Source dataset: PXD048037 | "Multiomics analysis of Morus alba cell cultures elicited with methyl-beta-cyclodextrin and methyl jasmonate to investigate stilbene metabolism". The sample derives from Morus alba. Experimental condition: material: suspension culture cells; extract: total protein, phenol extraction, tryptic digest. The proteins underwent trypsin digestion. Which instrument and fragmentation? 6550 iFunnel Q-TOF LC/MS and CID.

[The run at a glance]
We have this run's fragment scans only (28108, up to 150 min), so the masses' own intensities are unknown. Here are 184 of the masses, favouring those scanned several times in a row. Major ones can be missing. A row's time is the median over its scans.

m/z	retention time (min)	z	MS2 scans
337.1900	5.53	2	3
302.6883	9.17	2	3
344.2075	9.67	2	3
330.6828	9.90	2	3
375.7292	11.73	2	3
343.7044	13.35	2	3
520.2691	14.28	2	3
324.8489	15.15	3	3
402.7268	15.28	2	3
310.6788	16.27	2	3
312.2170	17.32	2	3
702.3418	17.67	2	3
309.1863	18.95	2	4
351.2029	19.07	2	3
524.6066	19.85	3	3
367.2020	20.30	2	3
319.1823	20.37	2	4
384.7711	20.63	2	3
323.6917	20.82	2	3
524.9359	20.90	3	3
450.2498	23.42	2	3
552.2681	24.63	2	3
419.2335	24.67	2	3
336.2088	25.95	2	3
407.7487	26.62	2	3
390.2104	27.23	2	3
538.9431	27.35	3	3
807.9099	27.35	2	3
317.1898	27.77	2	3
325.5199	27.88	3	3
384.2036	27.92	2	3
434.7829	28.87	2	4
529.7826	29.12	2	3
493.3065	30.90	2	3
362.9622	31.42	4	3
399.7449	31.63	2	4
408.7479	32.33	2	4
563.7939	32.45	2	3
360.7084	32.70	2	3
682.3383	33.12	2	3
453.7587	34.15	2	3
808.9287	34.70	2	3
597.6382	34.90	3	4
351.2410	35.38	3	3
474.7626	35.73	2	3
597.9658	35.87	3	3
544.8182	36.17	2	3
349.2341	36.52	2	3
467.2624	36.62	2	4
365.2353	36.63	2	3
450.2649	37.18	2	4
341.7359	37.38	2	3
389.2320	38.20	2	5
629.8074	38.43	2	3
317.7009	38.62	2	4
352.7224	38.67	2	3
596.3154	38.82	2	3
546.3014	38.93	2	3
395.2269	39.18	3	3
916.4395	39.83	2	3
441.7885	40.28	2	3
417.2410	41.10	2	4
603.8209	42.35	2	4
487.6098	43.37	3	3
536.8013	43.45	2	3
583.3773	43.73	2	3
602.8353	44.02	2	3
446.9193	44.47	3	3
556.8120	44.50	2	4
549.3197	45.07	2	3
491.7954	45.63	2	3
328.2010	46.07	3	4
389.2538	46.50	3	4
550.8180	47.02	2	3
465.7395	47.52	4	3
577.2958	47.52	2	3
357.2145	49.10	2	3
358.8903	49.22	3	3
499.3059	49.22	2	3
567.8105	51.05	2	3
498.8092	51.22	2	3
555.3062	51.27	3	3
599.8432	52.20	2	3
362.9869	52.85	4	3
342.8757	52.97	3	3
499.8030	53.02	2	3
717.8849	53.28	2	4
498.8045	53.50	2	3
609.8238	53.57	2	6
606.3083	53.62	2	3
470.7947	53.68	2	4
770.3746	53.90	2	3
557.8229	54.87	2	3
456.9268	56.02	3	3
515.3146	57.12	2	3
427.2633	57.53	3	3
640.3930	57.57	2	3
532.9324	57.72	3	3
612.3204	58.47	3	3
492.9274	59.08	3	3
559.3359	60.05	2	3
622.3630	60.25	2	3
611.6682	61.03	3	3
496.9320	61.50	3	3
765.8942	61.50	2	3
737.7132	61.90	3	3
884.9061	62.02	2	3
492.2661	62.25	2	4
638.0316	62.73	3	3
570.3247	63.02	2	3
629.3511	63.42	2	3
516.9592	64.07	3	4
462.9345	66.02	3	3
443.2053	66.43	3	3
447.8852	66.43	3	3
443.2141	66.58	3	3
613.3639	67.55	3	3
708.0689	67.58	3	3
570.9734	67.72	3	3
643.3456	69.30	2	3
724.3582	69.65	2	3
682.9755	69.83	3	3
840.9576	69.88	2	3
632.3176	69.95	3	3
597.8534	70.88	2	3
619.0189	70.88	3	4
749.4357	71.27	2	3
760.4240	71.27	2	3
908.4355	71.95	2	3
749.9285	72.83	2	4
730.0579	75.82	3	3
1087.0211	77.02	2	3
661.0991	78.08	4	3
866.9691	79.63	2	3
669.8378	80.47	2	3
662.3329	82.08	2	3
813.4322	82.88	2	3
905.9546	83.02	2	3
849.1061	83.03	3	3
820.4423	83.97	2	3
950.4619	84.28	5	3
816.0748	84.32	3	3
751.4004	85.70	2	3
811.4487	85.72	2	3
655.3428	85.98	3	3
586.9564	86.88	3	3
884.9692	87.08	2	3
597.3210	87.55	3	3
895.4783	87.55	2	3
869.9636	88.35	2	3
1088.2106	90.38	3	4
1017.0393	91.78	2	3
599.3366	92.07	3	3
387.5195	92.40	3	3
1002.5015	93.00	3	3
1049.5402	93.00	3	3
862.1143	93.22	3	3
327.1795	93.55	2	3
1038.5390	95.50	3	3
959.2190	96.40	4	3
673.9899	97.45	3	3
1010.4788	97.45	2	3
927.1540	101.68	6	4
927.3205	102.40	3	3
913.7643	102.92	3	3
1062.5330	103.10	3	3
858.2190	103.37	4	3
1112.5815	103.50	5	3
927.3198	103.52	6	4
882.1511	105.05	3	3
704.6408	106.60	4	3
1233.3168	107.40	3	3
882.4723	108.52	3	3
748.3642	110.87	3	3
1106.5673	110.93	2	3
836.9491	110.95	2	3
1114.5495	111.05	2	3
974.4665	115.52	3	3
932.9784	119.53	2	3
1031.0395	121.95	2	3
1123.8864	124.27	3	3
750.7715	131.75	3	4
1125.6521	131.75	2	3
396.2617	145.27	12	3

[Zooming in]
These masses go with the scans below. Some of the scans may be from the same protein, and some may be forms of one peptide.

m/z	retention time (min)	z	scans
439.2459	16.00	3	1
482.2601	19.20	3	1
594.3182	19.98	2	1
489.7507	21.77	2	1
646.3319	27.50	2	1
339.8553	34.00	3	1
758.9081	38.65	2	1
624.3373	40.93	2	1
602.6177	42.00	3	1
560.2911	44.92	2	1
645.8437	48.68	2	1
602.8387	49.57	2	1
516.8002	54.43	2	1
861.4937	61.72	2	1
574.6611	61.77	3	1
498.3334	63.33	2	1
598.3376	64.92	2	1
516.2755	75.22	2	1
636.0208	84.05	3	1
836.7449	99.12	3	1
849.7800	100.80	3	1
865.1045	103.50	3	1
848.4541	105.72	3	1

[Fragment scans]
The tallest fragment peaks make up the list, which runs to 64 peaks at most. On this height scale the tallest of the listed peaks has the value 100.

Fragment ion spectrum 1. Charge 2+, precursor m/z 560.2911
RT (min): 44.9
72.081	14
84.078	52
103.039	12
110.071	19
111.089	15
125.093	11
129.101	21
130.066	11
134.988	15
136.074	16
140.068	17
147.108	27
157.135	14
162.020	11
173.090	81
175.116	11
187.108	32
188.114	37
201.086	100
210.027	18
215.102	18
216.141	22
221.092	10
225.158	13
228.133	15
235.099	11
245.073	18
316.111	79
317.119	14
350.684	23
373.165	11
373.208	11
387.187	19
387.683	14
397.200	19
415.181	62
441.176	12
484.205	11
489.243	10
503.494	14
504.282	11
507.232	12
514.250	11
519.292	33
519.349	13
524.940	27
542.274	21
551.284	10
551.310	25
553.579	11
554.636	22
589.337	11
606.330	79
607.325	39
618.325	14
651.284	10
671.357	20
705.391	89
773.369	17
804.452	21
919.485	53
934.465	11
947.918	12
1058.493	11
Matches:
1) AEDVVSGMLAK (prob. 99%)
Source protein: Protein vip1 (L484_017758, W9RDT5, Morus notabilis)
Peak labels: {"y5": 519.29, "y6": 606.33, "y7": 705.39, "y8": 804.45, "y9": 919.49, "b2": 201.09, "b3": 316.11, "b4": 415.18, "b5": 514.25, "y1-H2O": 129.10, "a2": 173.09, "a4": 387.19, "p-H2O^2": 551.28, "int VS": 187.11, "int DV": 215.10, "int ED": 245.07, "immonium V": 72.08}

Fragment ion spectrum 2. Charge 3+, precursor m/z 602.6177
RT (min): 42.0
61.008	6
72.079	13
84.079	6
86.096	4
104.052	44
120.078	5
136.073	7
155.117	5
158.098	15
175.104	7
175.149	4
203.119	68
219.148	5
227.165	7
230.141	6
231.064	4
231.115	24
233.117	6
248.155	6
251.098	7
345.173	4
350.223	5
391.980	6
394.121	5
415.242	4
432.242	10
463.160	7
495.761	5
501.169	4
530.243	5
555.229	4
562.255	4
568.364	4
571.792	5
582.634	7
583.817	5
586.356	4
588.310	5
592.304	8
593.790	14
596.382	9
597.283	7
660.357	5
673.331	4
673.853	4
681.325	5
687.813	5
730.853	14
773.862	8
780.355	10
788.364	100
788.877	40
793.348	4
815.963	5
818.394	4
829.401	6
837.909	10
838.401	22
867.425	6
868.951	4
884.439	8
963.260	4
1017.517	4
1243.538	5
Matches:
1) MVDDYAQVHLSDSPTK (prob. 90%)
Source protein: Protein vip1 (L484_017758, W9RDT5, Morus notabilis)
Peak labels: {"y4": 432.24, "y8": 884.44, "y12^2": 673.33, "y13^2": 730.85, "y14^2": 788.36, "y15^2": 837.91, "b2": 231.12, "b12^2": 687.81, "y5-NH3": 530.24, "y8-NH3": 867.43, "y15-NH3^2": 829.40, "a2": 203.12, "int DDY": 394.12, "immonium V": 72.08, "immonium L/I": 86.10, "immonium M": 104.05}

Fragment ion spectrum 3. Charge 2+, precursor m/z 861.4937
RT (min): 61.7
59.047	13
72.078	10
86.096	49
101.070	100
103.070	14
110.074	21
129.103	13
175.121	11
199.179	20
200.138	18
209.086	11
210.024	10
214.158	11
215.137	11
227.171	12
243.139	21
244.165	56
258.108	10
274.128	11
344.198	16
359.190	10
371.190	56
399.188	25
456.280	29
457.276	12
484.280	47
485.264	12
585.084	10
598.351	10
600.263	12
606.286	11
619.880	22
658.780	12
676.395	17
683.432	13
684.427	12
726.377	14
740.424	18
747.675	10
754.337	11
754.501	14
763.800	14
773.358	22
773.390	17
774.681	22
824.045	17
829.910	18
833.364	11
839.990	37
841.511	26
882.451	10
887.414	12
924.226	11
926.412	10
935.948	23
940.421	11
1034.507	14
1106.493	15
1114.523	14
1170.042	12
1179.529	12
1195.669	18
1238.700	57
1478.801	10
Matches:
1) LEQLPEK(carb)SAGGVLLPK (prob. 40%)
Source protein: 10 kDa chaperonin (L484_008030, W9QU16, Morus notabilis), if the peptide is right
Peak labels: {"y2": 244.17, "y7": 683.43, "y9": 841.51, "y12": 1238.70, "y13^2": 676.40, "y14^2": 740.42, "b3": 371.19, "b4": 484.28, "b14": 1478.80, "y1-H2O": 129.10, "a2": 215.14, "a4": 456.28, "immonium V": 72.08, "immonium L/I": 86.10, "immonium Q": 101.07}

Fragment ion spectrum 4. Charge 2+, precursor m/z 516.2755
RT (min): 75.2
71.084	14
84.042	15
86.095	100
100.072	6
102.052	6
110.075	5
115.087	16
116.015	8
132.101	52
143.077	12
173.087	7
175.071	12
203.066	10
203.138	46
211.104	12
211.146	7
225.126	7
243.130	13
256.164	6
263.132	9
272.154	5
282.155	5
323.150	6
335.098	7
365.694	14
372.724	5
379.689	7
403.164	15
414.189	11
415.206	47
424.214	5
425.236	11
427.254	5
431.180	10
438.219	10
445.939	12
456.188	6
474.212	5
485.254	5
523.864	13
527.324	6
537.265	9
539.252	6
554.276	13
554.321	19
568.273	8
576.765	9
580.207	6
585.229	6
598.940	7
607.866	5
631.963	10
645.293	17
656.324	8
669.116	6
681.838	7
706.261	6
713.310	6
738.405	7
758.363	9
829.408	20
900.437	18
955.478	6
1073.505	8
Matches:
1) IEIEC(cam)IAAL (prob. 99%)
Source protein: Uncharacterized protein (L484_017847, W9R0G1, Morus notabilis)
Peak labels: {"y1": 132.10, "y2": 203.14, "b2": 243.13, "b4": 485.25, "b5": 645.29, "b6": 758.36, "b7": 829.41, "b8": 900.44, "y3-H2O": 256.16, "b2-H2O": 225.13, "int IEC(cam)": 403.16, "immonium E-H2O": 84.04, "immonium L/I": 86.10}

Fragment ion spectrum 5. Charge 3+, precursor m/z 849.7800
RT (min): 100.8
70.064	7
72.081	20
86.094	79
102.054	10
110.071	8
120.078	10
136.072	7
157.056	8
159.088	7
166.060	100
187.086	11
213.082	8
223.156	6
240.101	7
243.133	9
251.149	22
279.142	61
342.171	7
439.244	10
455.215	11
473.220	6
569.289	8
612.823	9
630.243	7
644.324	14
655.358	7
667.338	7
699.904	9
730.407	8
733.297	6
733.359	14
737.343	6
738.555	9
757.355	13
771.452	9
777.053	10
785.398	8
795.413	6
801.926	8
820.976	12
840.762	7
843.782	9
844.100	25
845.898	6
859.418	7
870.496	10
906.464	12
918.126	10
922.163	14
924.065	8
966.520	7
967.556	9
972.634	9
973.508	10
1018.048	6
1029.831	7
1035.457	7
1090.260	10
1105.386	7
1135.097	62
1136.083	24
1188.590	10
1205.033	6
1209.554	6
Matches: no reliable match

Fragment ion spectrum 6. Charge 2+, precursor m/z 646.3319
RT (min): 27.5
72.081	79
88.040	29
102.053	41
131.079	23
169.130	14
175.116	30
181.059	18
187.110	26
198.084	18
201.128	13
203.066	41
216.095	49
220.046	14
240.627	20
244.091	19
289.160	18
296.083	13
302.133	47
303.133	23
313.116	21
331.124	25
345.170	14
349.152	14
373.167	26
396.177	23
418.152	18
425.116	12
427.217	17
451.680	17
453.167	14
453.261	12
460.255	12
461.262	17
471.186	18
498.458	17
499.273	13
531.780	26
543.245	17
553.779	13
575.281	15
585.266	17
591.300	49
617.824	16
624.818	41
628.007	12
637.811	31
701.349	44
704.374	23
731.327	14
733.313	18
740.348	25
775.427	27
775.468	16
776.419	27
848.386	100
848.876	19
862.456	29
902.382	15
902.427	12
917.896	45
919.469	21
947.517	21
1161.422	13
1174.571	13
Matches:
1) VSDAGSAIMK(carb)NR (prob. 90%)
Source protein: Protein vip1 (L484_017758, W9RDT5, Morus notabilis)
Peak labels: {"y1": 175.12, "y2": 289.16, "y3": 460.26, "y4": 591.30, "y5": 704.37, "y6": 775.43, "y7": 862.46, "y8": 919.47, "b2": 187.11, "b3": 302.13, "b4": 373.17, "b8": 701.35, "y11-H2O": 1174.57, "p-NH3^2": 637.81, "int AGS": 216.10, "int DAG": 244.09, "int SDAG": 331.12, "immonium V": 72.08, "immonium D": 88.04}

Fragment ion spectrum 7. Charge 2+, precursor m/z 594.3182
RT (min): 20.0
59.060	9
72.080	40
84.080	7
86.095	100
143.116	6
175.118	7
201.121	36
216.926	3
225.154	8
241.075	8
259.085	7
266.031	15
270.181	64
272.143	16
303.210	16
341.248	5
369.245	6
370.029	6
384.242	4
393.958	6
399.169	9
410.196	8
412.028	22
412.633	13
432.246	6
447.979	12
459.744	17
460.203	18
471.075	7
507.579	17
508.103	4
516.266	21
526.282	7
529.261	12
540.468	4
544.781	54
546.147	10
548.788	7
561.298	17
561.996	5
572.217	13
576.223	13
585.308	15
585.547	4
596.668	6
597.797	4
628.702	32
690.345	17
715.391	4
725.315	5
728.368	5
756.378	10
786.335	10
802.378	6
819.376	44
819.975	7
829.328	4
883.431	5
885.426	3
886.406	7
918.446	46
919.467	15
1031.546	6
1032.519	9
Matches:
1) VGIVEEEEKR (prob. 99%)
Source protein: Protein vip1 (L484_017758, W9RDT5, Morus notabilis)
Peak labels: {"y1": 175.12, "y2": 303.21, "y4": 561.30, "y5": 690.35, "y6": 819.38, "y6^2": 410.20, "y7": 918.45, "y8": 1031.55, "y8^2": 516.27, "y9^2": 544.78, "b3": 270.18, "b4": 369.25, "b7": 756.38, "b8": 885.43, "p-H2O^2": 585.31, "immonium V": 72.08, "immonium K-NH3": 84.08, "immonium L/I": 86.10}

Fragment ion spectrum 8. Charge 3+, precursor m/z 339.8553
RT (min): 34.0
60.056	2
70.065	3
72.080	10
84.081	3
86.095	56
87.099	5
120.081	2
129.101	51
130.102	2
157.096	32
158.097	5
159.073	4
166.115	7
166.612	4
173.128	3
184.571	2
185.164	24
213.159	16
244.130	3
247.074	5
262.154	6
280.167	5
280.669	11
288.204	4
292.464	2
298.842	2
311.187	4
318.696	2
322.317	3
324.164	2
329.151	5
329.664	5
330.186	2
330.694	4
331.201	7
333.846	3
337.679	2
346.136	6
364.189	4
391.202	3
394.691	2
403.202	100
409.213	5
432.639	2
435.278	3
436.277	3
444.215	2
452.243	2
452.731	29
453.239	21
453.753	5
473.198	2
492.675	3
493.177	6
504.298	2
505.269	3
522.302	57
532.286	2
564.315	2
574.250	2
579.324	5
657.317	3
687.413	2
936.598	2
Matches:
1) LVMDLDRR (prob. 98%)
Source protein: Luc7-like protein 3 (L484_001267, W9SDJ6, Morus notabilis)
Peak labels: {"y2^2": 166.12, "y4^2": 280.17, "y5^2": 337.68, "y6^2": 403.20, "y7^2": 452.73, "b2": 213.16, "y5-NH3": 657.32, "y6-NH3^2": 394.69, "y7-NH3^2": 444.22, "a2": 185.16, "p-H2O^3": 333.85, "int MD": 247.07, "immonium V": 72.08, "immonium L/I": 86.10, "immonium L/I isotope": 87.10}

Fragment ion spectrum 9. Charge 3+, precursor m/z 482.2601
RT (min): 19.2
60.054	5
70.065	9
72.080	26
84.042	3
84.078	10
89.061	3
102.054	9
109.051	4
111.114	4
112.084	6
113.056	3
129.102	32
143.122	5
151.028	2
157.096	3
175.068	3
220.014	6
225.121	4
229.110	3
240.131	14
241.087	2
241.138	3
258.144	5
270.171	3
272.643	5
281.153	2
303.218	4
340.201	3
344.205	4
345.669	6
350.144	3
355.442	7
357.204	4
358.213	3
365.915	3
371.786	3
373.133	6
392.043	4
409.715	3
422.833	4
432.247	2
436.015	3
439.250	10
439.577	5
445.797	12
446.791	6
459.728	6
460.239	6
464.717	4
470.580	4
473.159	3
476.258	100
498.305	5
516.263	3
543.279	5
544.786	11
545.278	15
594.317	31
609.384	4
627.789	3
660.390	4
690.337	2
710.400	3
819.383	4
Relative to scan 7, the neutral mass is about 257.14 Da heavier. Shared peaks include scan 7's y2, y5, y6, y8^2 and y9^2.
Matches:
1) EKVGIVEEEEKR (prob. 99%)
Source protein: Protein vip1 (L484_017758, W9RDT5, Morus notabilis)
Peak labels: {"y2": 303.22, "y4^2": 281.15, "y5": 690.34, "y5^2": 345.67, "y6": 819.38, "y7^2": 459.73, "y8^2": 516.26, "y9^2": 544.79, "y10^2": 594.32, "b2": 258.14, "y4-H2O": 543.28, "y4-NH3^2": 272.64, "b2-H2O": 240.13, "a1": 102.05, "p-H2O^3": 476.26, "int VG-CO": 129.10, "int VG": 157.10, "immonium V": 72.08}

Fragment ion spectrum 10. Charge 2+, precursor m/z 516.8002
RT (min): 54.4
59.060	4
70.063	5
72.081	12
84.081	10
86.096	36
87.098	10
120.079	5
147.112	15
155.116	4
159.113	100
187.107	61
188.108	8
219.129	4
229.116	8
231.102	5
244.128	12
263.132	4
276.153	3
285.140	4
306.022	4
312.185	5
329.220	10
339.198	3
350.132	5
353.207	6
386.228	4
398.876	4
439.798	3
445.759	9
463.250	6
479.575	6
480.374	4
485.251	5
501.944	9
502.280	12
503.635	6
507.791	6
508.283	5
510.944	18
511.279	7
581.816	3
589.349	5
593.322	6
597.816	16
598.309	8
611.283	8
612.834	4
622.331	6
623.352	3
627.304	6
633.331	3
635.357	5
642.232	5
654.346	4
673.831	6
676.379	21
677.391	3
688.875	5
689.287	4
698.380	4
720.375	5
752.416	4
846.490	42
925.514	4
Matches:
1) SVGLSLSLEK (prob. 99%)
Source protein: Homoserine kinase (L484_013723, W9QLK0, Morus notabilis)
Peak labels: {"y1": 147.11, "y2": 276.15, "y5": 589.35, "y6": 676.38, "y8": 846.49, "b2": 187.11, "b3": 244.13, "y7-H2O^2": 386.23, "b4-H2O": 339.20, "a2": 159.11, "p-H2O^2": 507.79, "p-NH3^2": 508.28, "immonium V": 72.08, "immonium K-NH3": 84.08, "immonium L/I": 86.10, "b2 isotope": 188.11}

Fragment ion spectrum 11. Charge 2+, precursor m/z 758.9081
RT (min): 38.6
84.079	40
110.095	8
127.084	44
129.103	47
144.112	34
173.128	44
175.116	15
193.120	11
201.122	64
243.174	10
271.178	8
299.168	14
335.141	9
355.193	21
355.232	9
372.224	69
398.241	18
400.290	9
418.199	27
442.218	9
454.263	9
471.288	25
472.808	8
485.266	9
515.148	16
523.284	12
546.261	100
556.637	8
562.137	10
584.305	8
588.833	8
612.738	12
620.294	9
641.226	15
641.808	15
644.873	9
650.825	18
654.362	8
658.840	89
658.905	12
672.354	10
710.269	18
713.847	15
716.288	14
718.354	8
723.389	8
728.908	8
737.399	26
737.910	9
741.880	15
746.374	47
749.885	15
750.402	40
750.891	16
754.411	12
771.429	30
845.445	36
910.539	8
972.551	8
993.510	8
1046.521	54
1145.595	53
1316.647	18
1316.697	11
Matches:
1) TVK(carb)VSNVSLGANER (prob. 90%)
Source protein: Protein vip1 (L484_017758, W9RDT5, Morus notabilis)
Peak labels: {"y1": 175.12, "y3": 418.20, "y5": 546.26, "y7": 746.37, "y8": 845.45, "y10": 1046.52, "y11": 1145.60, "y12": 1316.70, "y12^2": 658.84, "b2": 201.12, "b3": 372.22, "b4": 471.29, "b6": 672.35, "b7": 771.43, "b3-NH3": 355.19, "b4-NH3": 454.26, "b6-H2O": 654.36, "b7-NH3": 754.41, "a2": 173.13, "p-H2O^2": 749.89, "p-NH3^2": 750.40}

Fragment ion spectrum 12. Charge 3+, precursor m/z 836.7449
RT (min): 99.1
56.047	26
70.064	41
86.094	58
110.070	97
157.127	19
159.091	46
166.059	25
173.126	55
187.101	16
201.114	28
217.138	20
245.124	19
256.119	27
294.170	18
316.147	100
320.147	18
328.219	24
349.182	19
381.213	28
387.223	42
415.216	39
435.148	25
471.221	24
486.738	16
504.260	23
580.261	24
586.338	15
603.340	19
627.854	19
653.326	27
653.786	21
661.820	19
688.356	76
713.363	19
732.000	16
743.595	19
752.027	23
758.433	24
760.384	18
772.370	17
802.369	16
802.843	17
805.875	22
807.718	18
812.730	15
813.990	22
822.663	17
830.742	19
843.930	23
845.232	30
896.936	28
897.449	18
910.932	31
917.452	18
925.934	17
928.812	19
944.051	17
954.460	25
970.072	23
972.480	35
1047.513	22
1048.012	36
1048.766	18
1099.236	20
Matches: none found

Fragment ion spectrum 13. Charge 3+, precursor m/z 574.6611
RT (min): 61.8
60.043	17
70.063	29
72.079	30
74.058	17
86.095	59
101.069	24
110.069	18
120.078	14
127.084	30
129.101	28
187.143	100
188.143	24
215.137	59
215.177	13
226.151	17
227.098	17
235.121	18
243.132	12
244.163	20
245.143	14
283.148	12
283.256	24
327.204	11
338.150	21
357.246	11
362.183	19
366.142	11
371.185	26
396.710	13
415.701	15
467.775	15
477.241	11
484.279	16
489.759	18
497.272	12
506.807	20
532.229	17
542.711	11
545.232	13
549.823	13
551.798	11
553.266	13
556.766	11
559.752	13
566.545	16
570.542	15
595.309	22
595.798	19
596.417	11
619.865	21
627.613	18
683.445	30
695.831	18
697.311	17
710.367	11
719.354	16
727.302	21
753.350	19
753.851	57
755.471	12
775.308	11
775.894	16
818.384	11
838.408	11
Matches:
1) LEQLPEK(carb)SAGGVLLPK (prob. 40%)
Source protein: 10 kDa chaperonin (L484_008030, W9QU16, Morus notabilis), if the peptide is right
Peak labels: {"y2": 244.16, "y3": 357.25, "y7": 683.45, "y10^2": 506.81, "y12^2": 619.87, "b2": 243.13, "b3": 371.19, "b4": 484.28, "b6": 710.37, "y1-H2O": 129.10, "a2": 215.14, "immonium S": 60.04, "immonium P": 70.06, "immonium V": 72.08, "immonium L/I": 86.10, "immonium Q": 101.07}

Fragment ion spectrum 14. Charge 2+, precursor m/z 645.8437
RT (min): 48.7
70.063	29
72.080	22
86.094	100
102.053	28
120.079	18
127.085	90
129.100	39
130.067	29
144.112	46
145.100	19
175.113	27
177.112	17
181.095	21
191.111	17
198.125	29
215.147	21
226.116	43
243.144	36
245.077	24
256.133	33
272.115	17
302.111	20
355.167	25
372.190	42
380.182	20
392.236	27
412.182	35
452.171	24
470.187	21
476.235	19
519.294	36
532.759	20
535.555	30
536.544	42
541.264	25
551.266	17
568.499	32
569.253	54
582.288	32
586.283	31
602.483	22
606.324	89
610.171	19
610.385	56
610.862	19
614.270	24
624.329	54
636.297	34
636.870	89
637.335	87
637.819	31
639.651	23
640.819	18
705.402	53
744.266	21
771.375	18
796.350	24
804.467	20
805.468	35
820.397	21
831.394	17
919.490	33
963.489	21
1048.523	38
Relative to scan 1, the neutral mass is about 171.11 Da heavier. Recurring here: scan 1's y5, y6, y7, y8 and y9. Moved by the same mass: scan 1's b2 to 372.19 (b3 here), b4 to 586.28 (b5 here).
Matches:
1) K(carb)AEDVVSGMLAK (prob. 90%)
Source protein: Protein vip1 (L484_017758, W9RDT5, Morus notabilis)
Peak labels: {"y5": 519.29, "y6": 606.32, "y7": 705.40, "y8": 804.47, "y9": 919.49, "y10": 1048.52, "b2": 243.14, "b3": 372.19, "b5": 586.28, "y1-H2O": 129.10, "b2-NH3": 226.12, "b3-NH3": 355.17, "b4-NH3": 470.19, "b5-NH3": 569.25, "a1": 144.11, "a2": 215.15, "p-NH3^2": 637.34, "immonium V": 72.08, "immonium L/I": 86.09}

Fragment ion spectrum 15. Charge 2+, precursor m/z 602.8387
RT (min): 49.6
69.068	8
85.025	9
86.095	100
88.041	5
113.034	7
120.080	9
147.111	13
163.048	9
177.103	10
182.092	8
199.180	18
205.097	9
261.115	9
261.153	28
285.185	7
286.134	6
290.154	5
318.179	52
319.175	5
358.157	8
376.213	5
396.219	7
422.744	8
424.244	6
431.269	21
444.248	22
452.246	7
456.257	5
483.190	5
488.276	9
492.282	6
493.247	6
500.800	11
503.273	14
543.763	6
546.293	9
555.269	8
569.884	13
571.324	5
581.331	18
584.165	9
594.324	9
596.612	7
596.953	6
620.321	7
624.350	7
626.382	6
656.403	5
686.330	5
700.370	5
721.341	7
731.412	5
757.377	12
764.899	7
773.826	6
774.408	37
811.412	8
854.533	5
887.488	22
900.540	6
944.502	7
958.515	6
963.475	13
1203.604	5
Matches:
1) GFILGK(carb)DAVNK (prob. 80%)
Source protein: Protein vip1 (L484_017758, W9RDT5, Morus notabilis), if the peptide is right
Peak labels: {"y1": 147.11, "y2": 261.15, "y5": 546.29, "y8": 887.49, "y8^2": 444.25, "y9^2": 500.80, "b2": 205.10, "b3": 318.18, "b4": 431.27, "b5": 488.28, "b7": 774.41, "b9": 944.50, "y6-NH3": 700.37, "y9-NH3^2": 492.28, "b7-NH3": 757.38, "a2": 177.10, "p-NH3^2": 594.32, "immonium L/I": 86.10, "immonium F": 120.08}

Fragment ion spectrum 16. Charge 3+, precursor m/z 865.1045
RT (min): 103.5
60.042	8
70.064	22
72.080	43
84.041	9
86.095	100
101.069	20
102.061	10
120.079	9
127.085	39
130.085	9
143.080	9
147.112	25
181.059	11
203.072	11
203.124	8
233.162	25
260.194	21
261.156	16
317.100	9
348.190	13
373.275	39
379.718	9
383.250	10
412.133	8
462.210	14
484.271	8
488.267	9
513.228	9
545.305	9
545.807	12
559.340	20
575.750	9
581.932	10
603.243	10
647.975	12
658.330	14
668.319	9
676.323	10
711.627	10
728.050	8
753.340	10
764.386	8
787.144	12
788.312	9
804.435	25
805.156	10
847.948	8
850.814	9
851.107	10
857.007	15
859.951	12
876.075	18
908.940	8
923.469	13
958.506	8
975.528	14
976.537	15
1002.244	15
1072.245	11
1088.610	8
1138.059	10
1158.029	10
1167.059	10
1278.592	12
Matches:
1) FISDNVEDQTEQVLK(carb)NMGEILK (prob. 40%)
Source protein: Uncharacterized protein (L484_017847, W9R0G1, Morus notabilis), if the peptide is right
Peak labels: {"y1": 147.11, "y2": 260.19, "y3": 373.28, "y5": 559.34, "y7": 804.44, "y8": 975.53, "y8^2": 488.27, "y9": 1088.61, "y20^2": 1167.06, "b2": 261.16, "b3": 348.19, "b6": 676.32, "y1-NH3": 130.09, "y8-NH3": 958.51, "b6-H2O": 658.33, "a2": 233.16, "immonium V": 72.08, "immonium L/I": 86.10, "immonium Q": 101.07, "immonium F": 120.08, "y8 isotope": 976.54}

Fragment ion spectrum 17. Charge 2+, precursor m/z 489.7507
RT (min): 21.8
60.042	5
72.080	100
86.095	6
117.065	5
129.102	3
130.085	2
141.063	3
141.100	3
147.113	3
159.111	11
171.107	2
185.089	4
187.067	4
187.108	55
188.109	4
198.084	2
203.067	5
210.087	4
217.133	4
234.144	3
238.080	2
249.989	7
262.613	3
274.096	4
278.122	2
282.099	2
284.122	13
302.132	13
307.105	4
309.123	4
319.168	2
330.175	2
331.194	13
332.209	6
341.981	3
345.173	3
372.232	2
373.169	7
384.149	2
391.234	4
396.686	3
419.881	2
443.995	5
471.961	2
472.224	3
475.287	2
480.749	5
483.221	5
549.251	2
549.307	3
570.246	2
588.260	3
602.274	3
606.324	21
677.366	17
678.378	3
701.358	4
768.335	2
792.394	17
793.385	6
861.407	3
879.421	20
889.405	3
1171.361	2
Compared with scan 6, the neutral mass is about 313.16 Da lighter. The peaks in common include scan 6's b2, b3, b4 and b8. Moved by the same mass: scan 6's y7 to 549.31 (y5 here).
Matches:
1) VSDAGSAIMK (prob. 99%)
Source protein: Protein vip1 (L484_017758, W9RDT5, Morus notabilis)
Peak labels: {"y1": 147.11, "y3": 391.23, "y5": 549.31, "y6": 606.32, "y7": 677.37, "y8": 792.39, "y9": 879.42, "b2": 187.11, "b3": 302.13, "b4": 373.17, "b7": 588.26, "b8": 701.36, "y1-H2O": 129.10, "y1-NH3": 130.09, "y7-H2O^2": 330.18, "y9-H2O": 861.41, "b3-H2O": 284.12, "b7-H2O": 570.25, "a2": 159.11, "a4": 345.17, "p-H2O^2": 480.75, "int SD": 203.07, "immonium V": 72.08, "immonium L/I": 86.10, "b2 isotope": 188.11}

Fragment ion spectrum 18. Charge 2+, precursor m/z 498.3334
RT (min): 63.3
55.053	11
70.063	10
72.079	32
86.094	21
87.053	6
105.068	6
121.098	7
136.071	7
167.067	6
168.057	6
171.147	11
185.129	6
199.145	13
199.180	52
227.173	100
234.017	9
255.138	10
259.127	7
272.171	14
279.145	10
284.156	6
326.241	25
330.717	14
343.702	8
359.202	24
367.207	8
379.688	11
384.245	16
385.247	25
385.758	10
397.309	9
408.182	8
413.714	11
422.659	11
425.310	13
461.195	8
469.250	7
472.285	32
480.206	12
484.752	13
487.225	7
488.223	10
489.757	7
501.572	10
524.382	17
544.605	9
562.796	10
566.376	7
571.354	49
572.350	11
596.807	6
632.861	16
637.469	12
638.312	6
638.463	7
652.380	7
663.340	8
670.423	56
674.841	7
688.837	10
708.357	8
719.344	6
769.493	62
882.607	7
Matches:
1) LIVVVLSPR (prob. 99%)
Source protein: Early nodulin-like protein 1 (L484_013200, W9REK8, Morus notabilis)
Peak labels: {"y2": 272.17, "y3": 359.20, "y4": 472.29, "y5": 571.35, "y6": 670.42, "y7": 769.49, "y7^2": 385.25, "b2": 227.17, "b3": 326.24, "b4": 425.31, "b5": 524.38, "b6": 637.47, "a2": 199.18, "int VV-CO": 171.15, "int VV": 199.15, "immonium P": 70.06, "immonium V": 72.08, "immonium L/I": 86.09}

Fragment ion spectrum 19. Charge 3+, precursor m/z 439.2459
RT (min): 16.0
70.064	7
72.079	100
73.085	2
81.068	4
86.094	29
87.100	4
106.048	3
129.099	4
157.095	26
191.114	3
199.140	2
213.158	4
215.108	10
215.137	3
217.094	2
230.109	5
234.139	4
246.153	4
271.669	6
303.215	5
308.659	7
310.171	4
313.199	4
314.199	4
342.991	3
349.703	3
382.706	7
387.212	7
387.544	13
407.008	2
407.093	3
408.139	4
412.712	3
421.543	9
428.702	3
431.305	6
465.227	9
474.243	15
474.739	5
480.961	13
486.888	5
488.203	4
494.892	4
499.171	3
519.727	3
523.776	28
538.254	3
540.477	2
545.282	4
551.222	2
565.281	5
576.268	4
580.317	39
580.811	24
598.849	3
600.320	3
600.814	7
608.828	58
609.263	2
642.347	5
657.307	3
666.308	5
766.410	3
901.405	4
Compared with scan 7, this peptide measures about 128.09 Da heavier. Shifted by that mass, divided by the ion's charge: scan 7's y1 to 303.22 (y2 here), y2 to 431.31 (y3 here), y6^2 to 474.24 (y7^2 here), y8^2 to 580.32 (y9^2 here), y9^2 to 608.83 (y10^2 here).
Matches:
1) VGIVEEEEKRK (prob. 99%)
Source protein: Protein vip1 (L484_017758, W9RDT5, Morus notabilis)
Peak labels: {"y2": 303.22, "y3": 431.31, "y7^2": 474.24, "y8^2": 523.78, "y9^2": 580.32, "y9^3": 387.21, "y10^2": 608.83, "b2": 157.10, "y4-H2O^2": 271.67, "y10-NH3^2": 600.32, "int IV": 213.16, "immonium V": 72.08, "immonium L/I": 86.09}

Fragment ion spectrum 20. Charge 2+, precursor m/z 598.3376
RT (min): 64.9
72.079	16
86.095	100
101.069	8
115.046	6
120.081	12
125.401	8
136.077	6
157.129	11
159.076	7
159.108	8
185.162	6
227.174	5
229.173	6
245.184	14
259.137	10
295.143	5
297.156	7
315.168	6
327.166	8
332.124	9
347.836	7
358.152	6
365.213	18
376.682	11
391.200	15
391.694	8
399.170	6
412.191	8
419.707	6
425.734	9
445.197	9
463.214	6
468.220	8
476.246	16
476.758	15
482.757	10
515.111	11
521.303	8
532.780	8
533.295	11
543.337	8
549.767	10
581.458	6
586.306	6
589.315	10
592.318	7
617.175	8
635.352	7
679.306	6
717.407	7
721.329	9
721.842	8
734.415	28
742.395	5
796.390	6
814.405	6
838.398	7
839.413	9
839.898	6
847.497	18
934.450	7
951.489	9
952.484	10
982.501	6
Matches:
1) SK(carb)PEPAQGLIL (prob. 65%)
2) (carb)-SKPEPAQGLIL (prob. 20%)
Source protein: Protein vip1 (L484_017758, W9RDT5, Morus notabilis)
Peak labels (first sequence): {"y2": 245.18, "b2": 259.14, "b6^2": 327.17, "b7^2": 391.20, "b8": 838.40, "b8^2": 419.71, "b9": 951.49, "b9^2": 476.25, "b10^2": 532.78, "y2-H2O": 227.17, "b9-NH3": 934.45, "int PAQ": 297.16, "immonium L/I": 86.10, "immonium Q": 101.07}

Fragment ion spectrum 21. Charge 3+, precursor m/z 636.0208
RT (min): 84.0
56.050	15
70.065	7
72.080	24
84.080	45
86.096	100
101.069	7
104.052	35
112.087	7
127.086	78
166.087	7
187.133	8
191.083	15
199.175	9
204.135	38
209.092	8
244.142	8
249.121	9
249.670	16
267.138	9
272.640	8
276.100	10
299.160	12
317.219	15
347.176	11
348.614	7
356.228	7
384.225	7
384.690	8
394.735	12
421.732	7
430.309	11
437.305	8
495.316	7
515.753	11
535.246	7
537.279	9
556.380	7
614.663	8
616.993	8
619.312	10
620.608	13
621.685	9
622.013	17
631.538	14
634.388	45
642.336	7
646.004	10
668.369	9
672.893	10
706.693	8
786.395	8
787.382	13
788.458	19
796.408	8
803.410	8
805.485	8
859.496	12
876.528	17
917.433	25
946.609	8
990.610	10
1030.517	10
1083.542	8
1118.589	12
Matches:
1) KAEDVVSGMLAK(carb)GFILGK (prob. 90%)
Source protein: Protein vip1 (L484_017758, W9RDT5, Morus notabilis)
Peak labels: {"y2": 204.14, "y3": 317.22, "y4": 430.31, "y6": 634.39, "y7": 805.49, "y8": 876.53, "y9^2": 495.32, "b6": 642.34, "b8": 786.40, "b9": 917.43, "b10": 1030.52, "b10^2": 515.75, "y7-NH3": 788.46, "y7-NH3^2": 394.74, "y8-NH3": 859.50, "b8-H2O^2": 384.69, "b11-H2O": 1083.54, "int SGM": 276.10, "int LAK(carb)": 356.23, "immonium V": 72.08, "immonium K-NH3": 84.08, "immonium L/I": 86.10, "immonium M": 104.05}

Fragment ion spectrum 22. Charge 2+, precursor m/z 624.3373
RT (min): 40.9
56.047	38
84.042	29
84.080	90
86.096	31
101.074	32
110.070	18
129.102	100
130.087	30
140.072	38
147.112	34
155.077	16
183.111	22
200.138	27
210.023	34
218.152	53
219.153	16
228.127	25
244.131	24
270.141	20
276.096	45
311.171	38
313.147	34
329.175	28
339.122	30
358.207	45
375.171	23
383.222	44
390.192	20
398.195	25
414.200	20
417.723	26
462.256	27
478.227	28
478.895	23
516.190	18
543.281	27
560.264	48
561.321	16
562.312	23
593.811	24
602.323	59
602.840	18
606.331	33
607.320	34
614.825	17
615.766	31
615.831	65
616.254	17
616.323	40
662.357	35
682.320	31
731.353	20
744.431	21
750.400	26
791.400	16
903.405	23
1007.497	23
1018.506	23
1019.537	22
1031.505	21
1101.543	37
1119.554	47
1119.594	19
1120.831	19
Relative to scan 14, this peptide measures about 43.01 Da lighter. The peaks in common include that scan's y6. Shifted by that mass: that scan's b2 to 200.14, b5 to 543.28.
Matches:
1) KAEDVVSGMLAK (prob. 99%)
Source protein: Protein vip1 (L484_017758, W9RDT5, Morus notabilis)
Peak labels: {"y1": 147.11, "y2": 218.15, "y6": 606.33, "y11": 1119.55, "b2": 200.14, "b5": 543.28, "b11": 1101.54, "y1-H2O": 129.10, "y1-NH3": 130.09, "y10-NH3": 1031.51, "b2-NH3": 183.11, "b3-H2O": 311.17, "p-NH3^2": 615.83, "int VSGM": 375.17, "immonium K-NH3": 84.08, "immonium L/I": 86.10, "y2 isotope": 219.15}

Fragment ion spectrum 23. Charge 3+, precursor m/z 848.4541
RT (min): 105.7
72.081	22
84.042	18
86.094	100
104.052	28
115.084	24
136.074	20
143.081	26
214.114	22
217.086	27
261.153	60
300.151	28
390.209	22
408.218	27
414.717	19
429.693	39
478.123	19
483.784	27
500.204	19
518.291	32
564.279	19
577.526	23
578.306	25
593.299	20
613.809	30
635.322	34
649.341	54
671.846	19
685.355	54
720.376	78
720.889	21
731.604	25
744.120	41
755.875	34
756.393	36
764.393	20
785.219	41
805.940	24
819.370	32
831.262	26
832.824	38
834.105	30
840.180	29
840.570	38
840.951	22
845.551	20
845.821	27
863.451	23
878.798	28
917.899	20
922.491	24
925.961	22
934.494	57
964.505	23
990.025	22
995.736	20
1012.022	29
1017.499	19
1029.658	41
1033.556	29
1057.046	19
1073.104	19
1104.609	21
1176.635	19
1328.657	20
Matches:
1) GLPLGSGLGSSAASAAAAAVAVNEIFGGK (prob. 90%)
Source protein: Homoserine kinase (L484_013723, W9QLK0, Morus notabilis)
Peak labels: {"y3": 261.15, "y4": 408.22, "y7": 764.39, "y8": 863.45, "y9": 934.49, "y10": 1033.56, "y11": 1104.61, "y4-H2O": 390.21, "immonium V": 72.08, "immonium E-H2O": 84.04, "immonium L/I": 86.09}

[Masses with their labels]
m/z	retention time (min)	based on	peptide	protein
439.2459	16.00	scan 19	VGIVEEEEKRK	Protein vip1 (W9RDT5)
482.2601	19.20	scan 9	EKVGIVEEEEKR	Protein vip1 (W9RDT5)
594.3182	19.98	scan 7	VGIVEEEEKR	Protein vip1 (W9RDT5)
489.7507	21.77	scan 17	VSDAGSAIMK	Protein vip1 (W9RDT5)
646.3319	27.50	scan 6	VSDAGSAIMK(carb)NR	Protein vip1 (W9RDT5)
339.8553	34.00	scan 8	LVMDLDRR	Luc7-like protein 3 (W9SDJ6)
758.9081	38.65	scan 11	TVK(carb)VSNVSLGANER	Protein vip1 (W9RDT5)
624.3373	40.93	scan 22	KAEDVVSGMLAK	Protein vip1 (W9RDT5)
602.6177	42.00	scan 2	MVDDYAQVHLSDSPTK	Protein vip1 (W9RDT5)
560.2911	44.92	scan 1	AEDVVSGMLAK	Protein vip1 (W9RDT5)
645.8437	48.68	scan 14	K(carb)AEDVVSGMLAK	Protein vip1 (W9RDT5)
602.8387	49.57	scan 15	GFILGK(carb)DAVNK (uncertain)	Protein vip1 (W9RDT5), if the peptide is right
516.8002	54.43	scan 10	SVGLSLSLEK	Homoserine kinase (W9QLK0)
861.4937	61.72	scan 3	LEQLPEK(carb)SAGGVLLPK (only a guess)	10 kDa chaperonin (W9QU16), if the peptide is right
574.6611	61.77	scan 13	LEQLPEK(carb)SAGGVLLPK (only a guess)	10 kDa chaperonin (W9QU16), if the peptide is right
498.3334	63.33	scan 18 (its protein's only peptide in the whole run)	LIVVVLSPR	Early nodulin-like protein 1 (W9REK8) (rests on one peptide)
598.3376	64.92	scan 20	SK(carb)PEPAQGLIL (site uncertain)	Protein vip1 (W9RDT5)
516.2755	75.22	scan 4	IEIEC(cam)IAAL	Uncharacterized protein (W9R0G1)
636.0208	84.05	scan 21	KAEDVVSGMLAK(carb)GFILGK	Protein vip1 (W9RDT5)
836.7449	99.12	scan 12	unknown	-
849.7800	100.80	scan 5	unknown	-
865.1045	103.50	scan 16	FISDNVEDQTEQVLK(carb)NMGEILK (only a guess)	Uncharacterized protein (W9R0G1), if the peptide is right
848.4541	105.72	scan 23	GLPLGSGLGSSAASAAAAAVAVNEIFGGK	Homoserine kinase (W9QLK0)

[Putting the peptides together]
- Scans 1, 2, 6, 7, 9, 11, 14, 17, 19, 20, 21 and 22: 11 peptides of Protein vip1 (L484_017758, W9RDT5, Morus notabilis). These scans cover residues 15-28, 115-132, 203-214, 243-271 and 281-291 of its 291 residues. Scan 15 may belong here too.
- Scans 10 and 23: 2 peptides of Homoserine kinase (L484_013723, W9QLK0, Morus notabilis). These scans cover residues 130-168 of its 368 residues.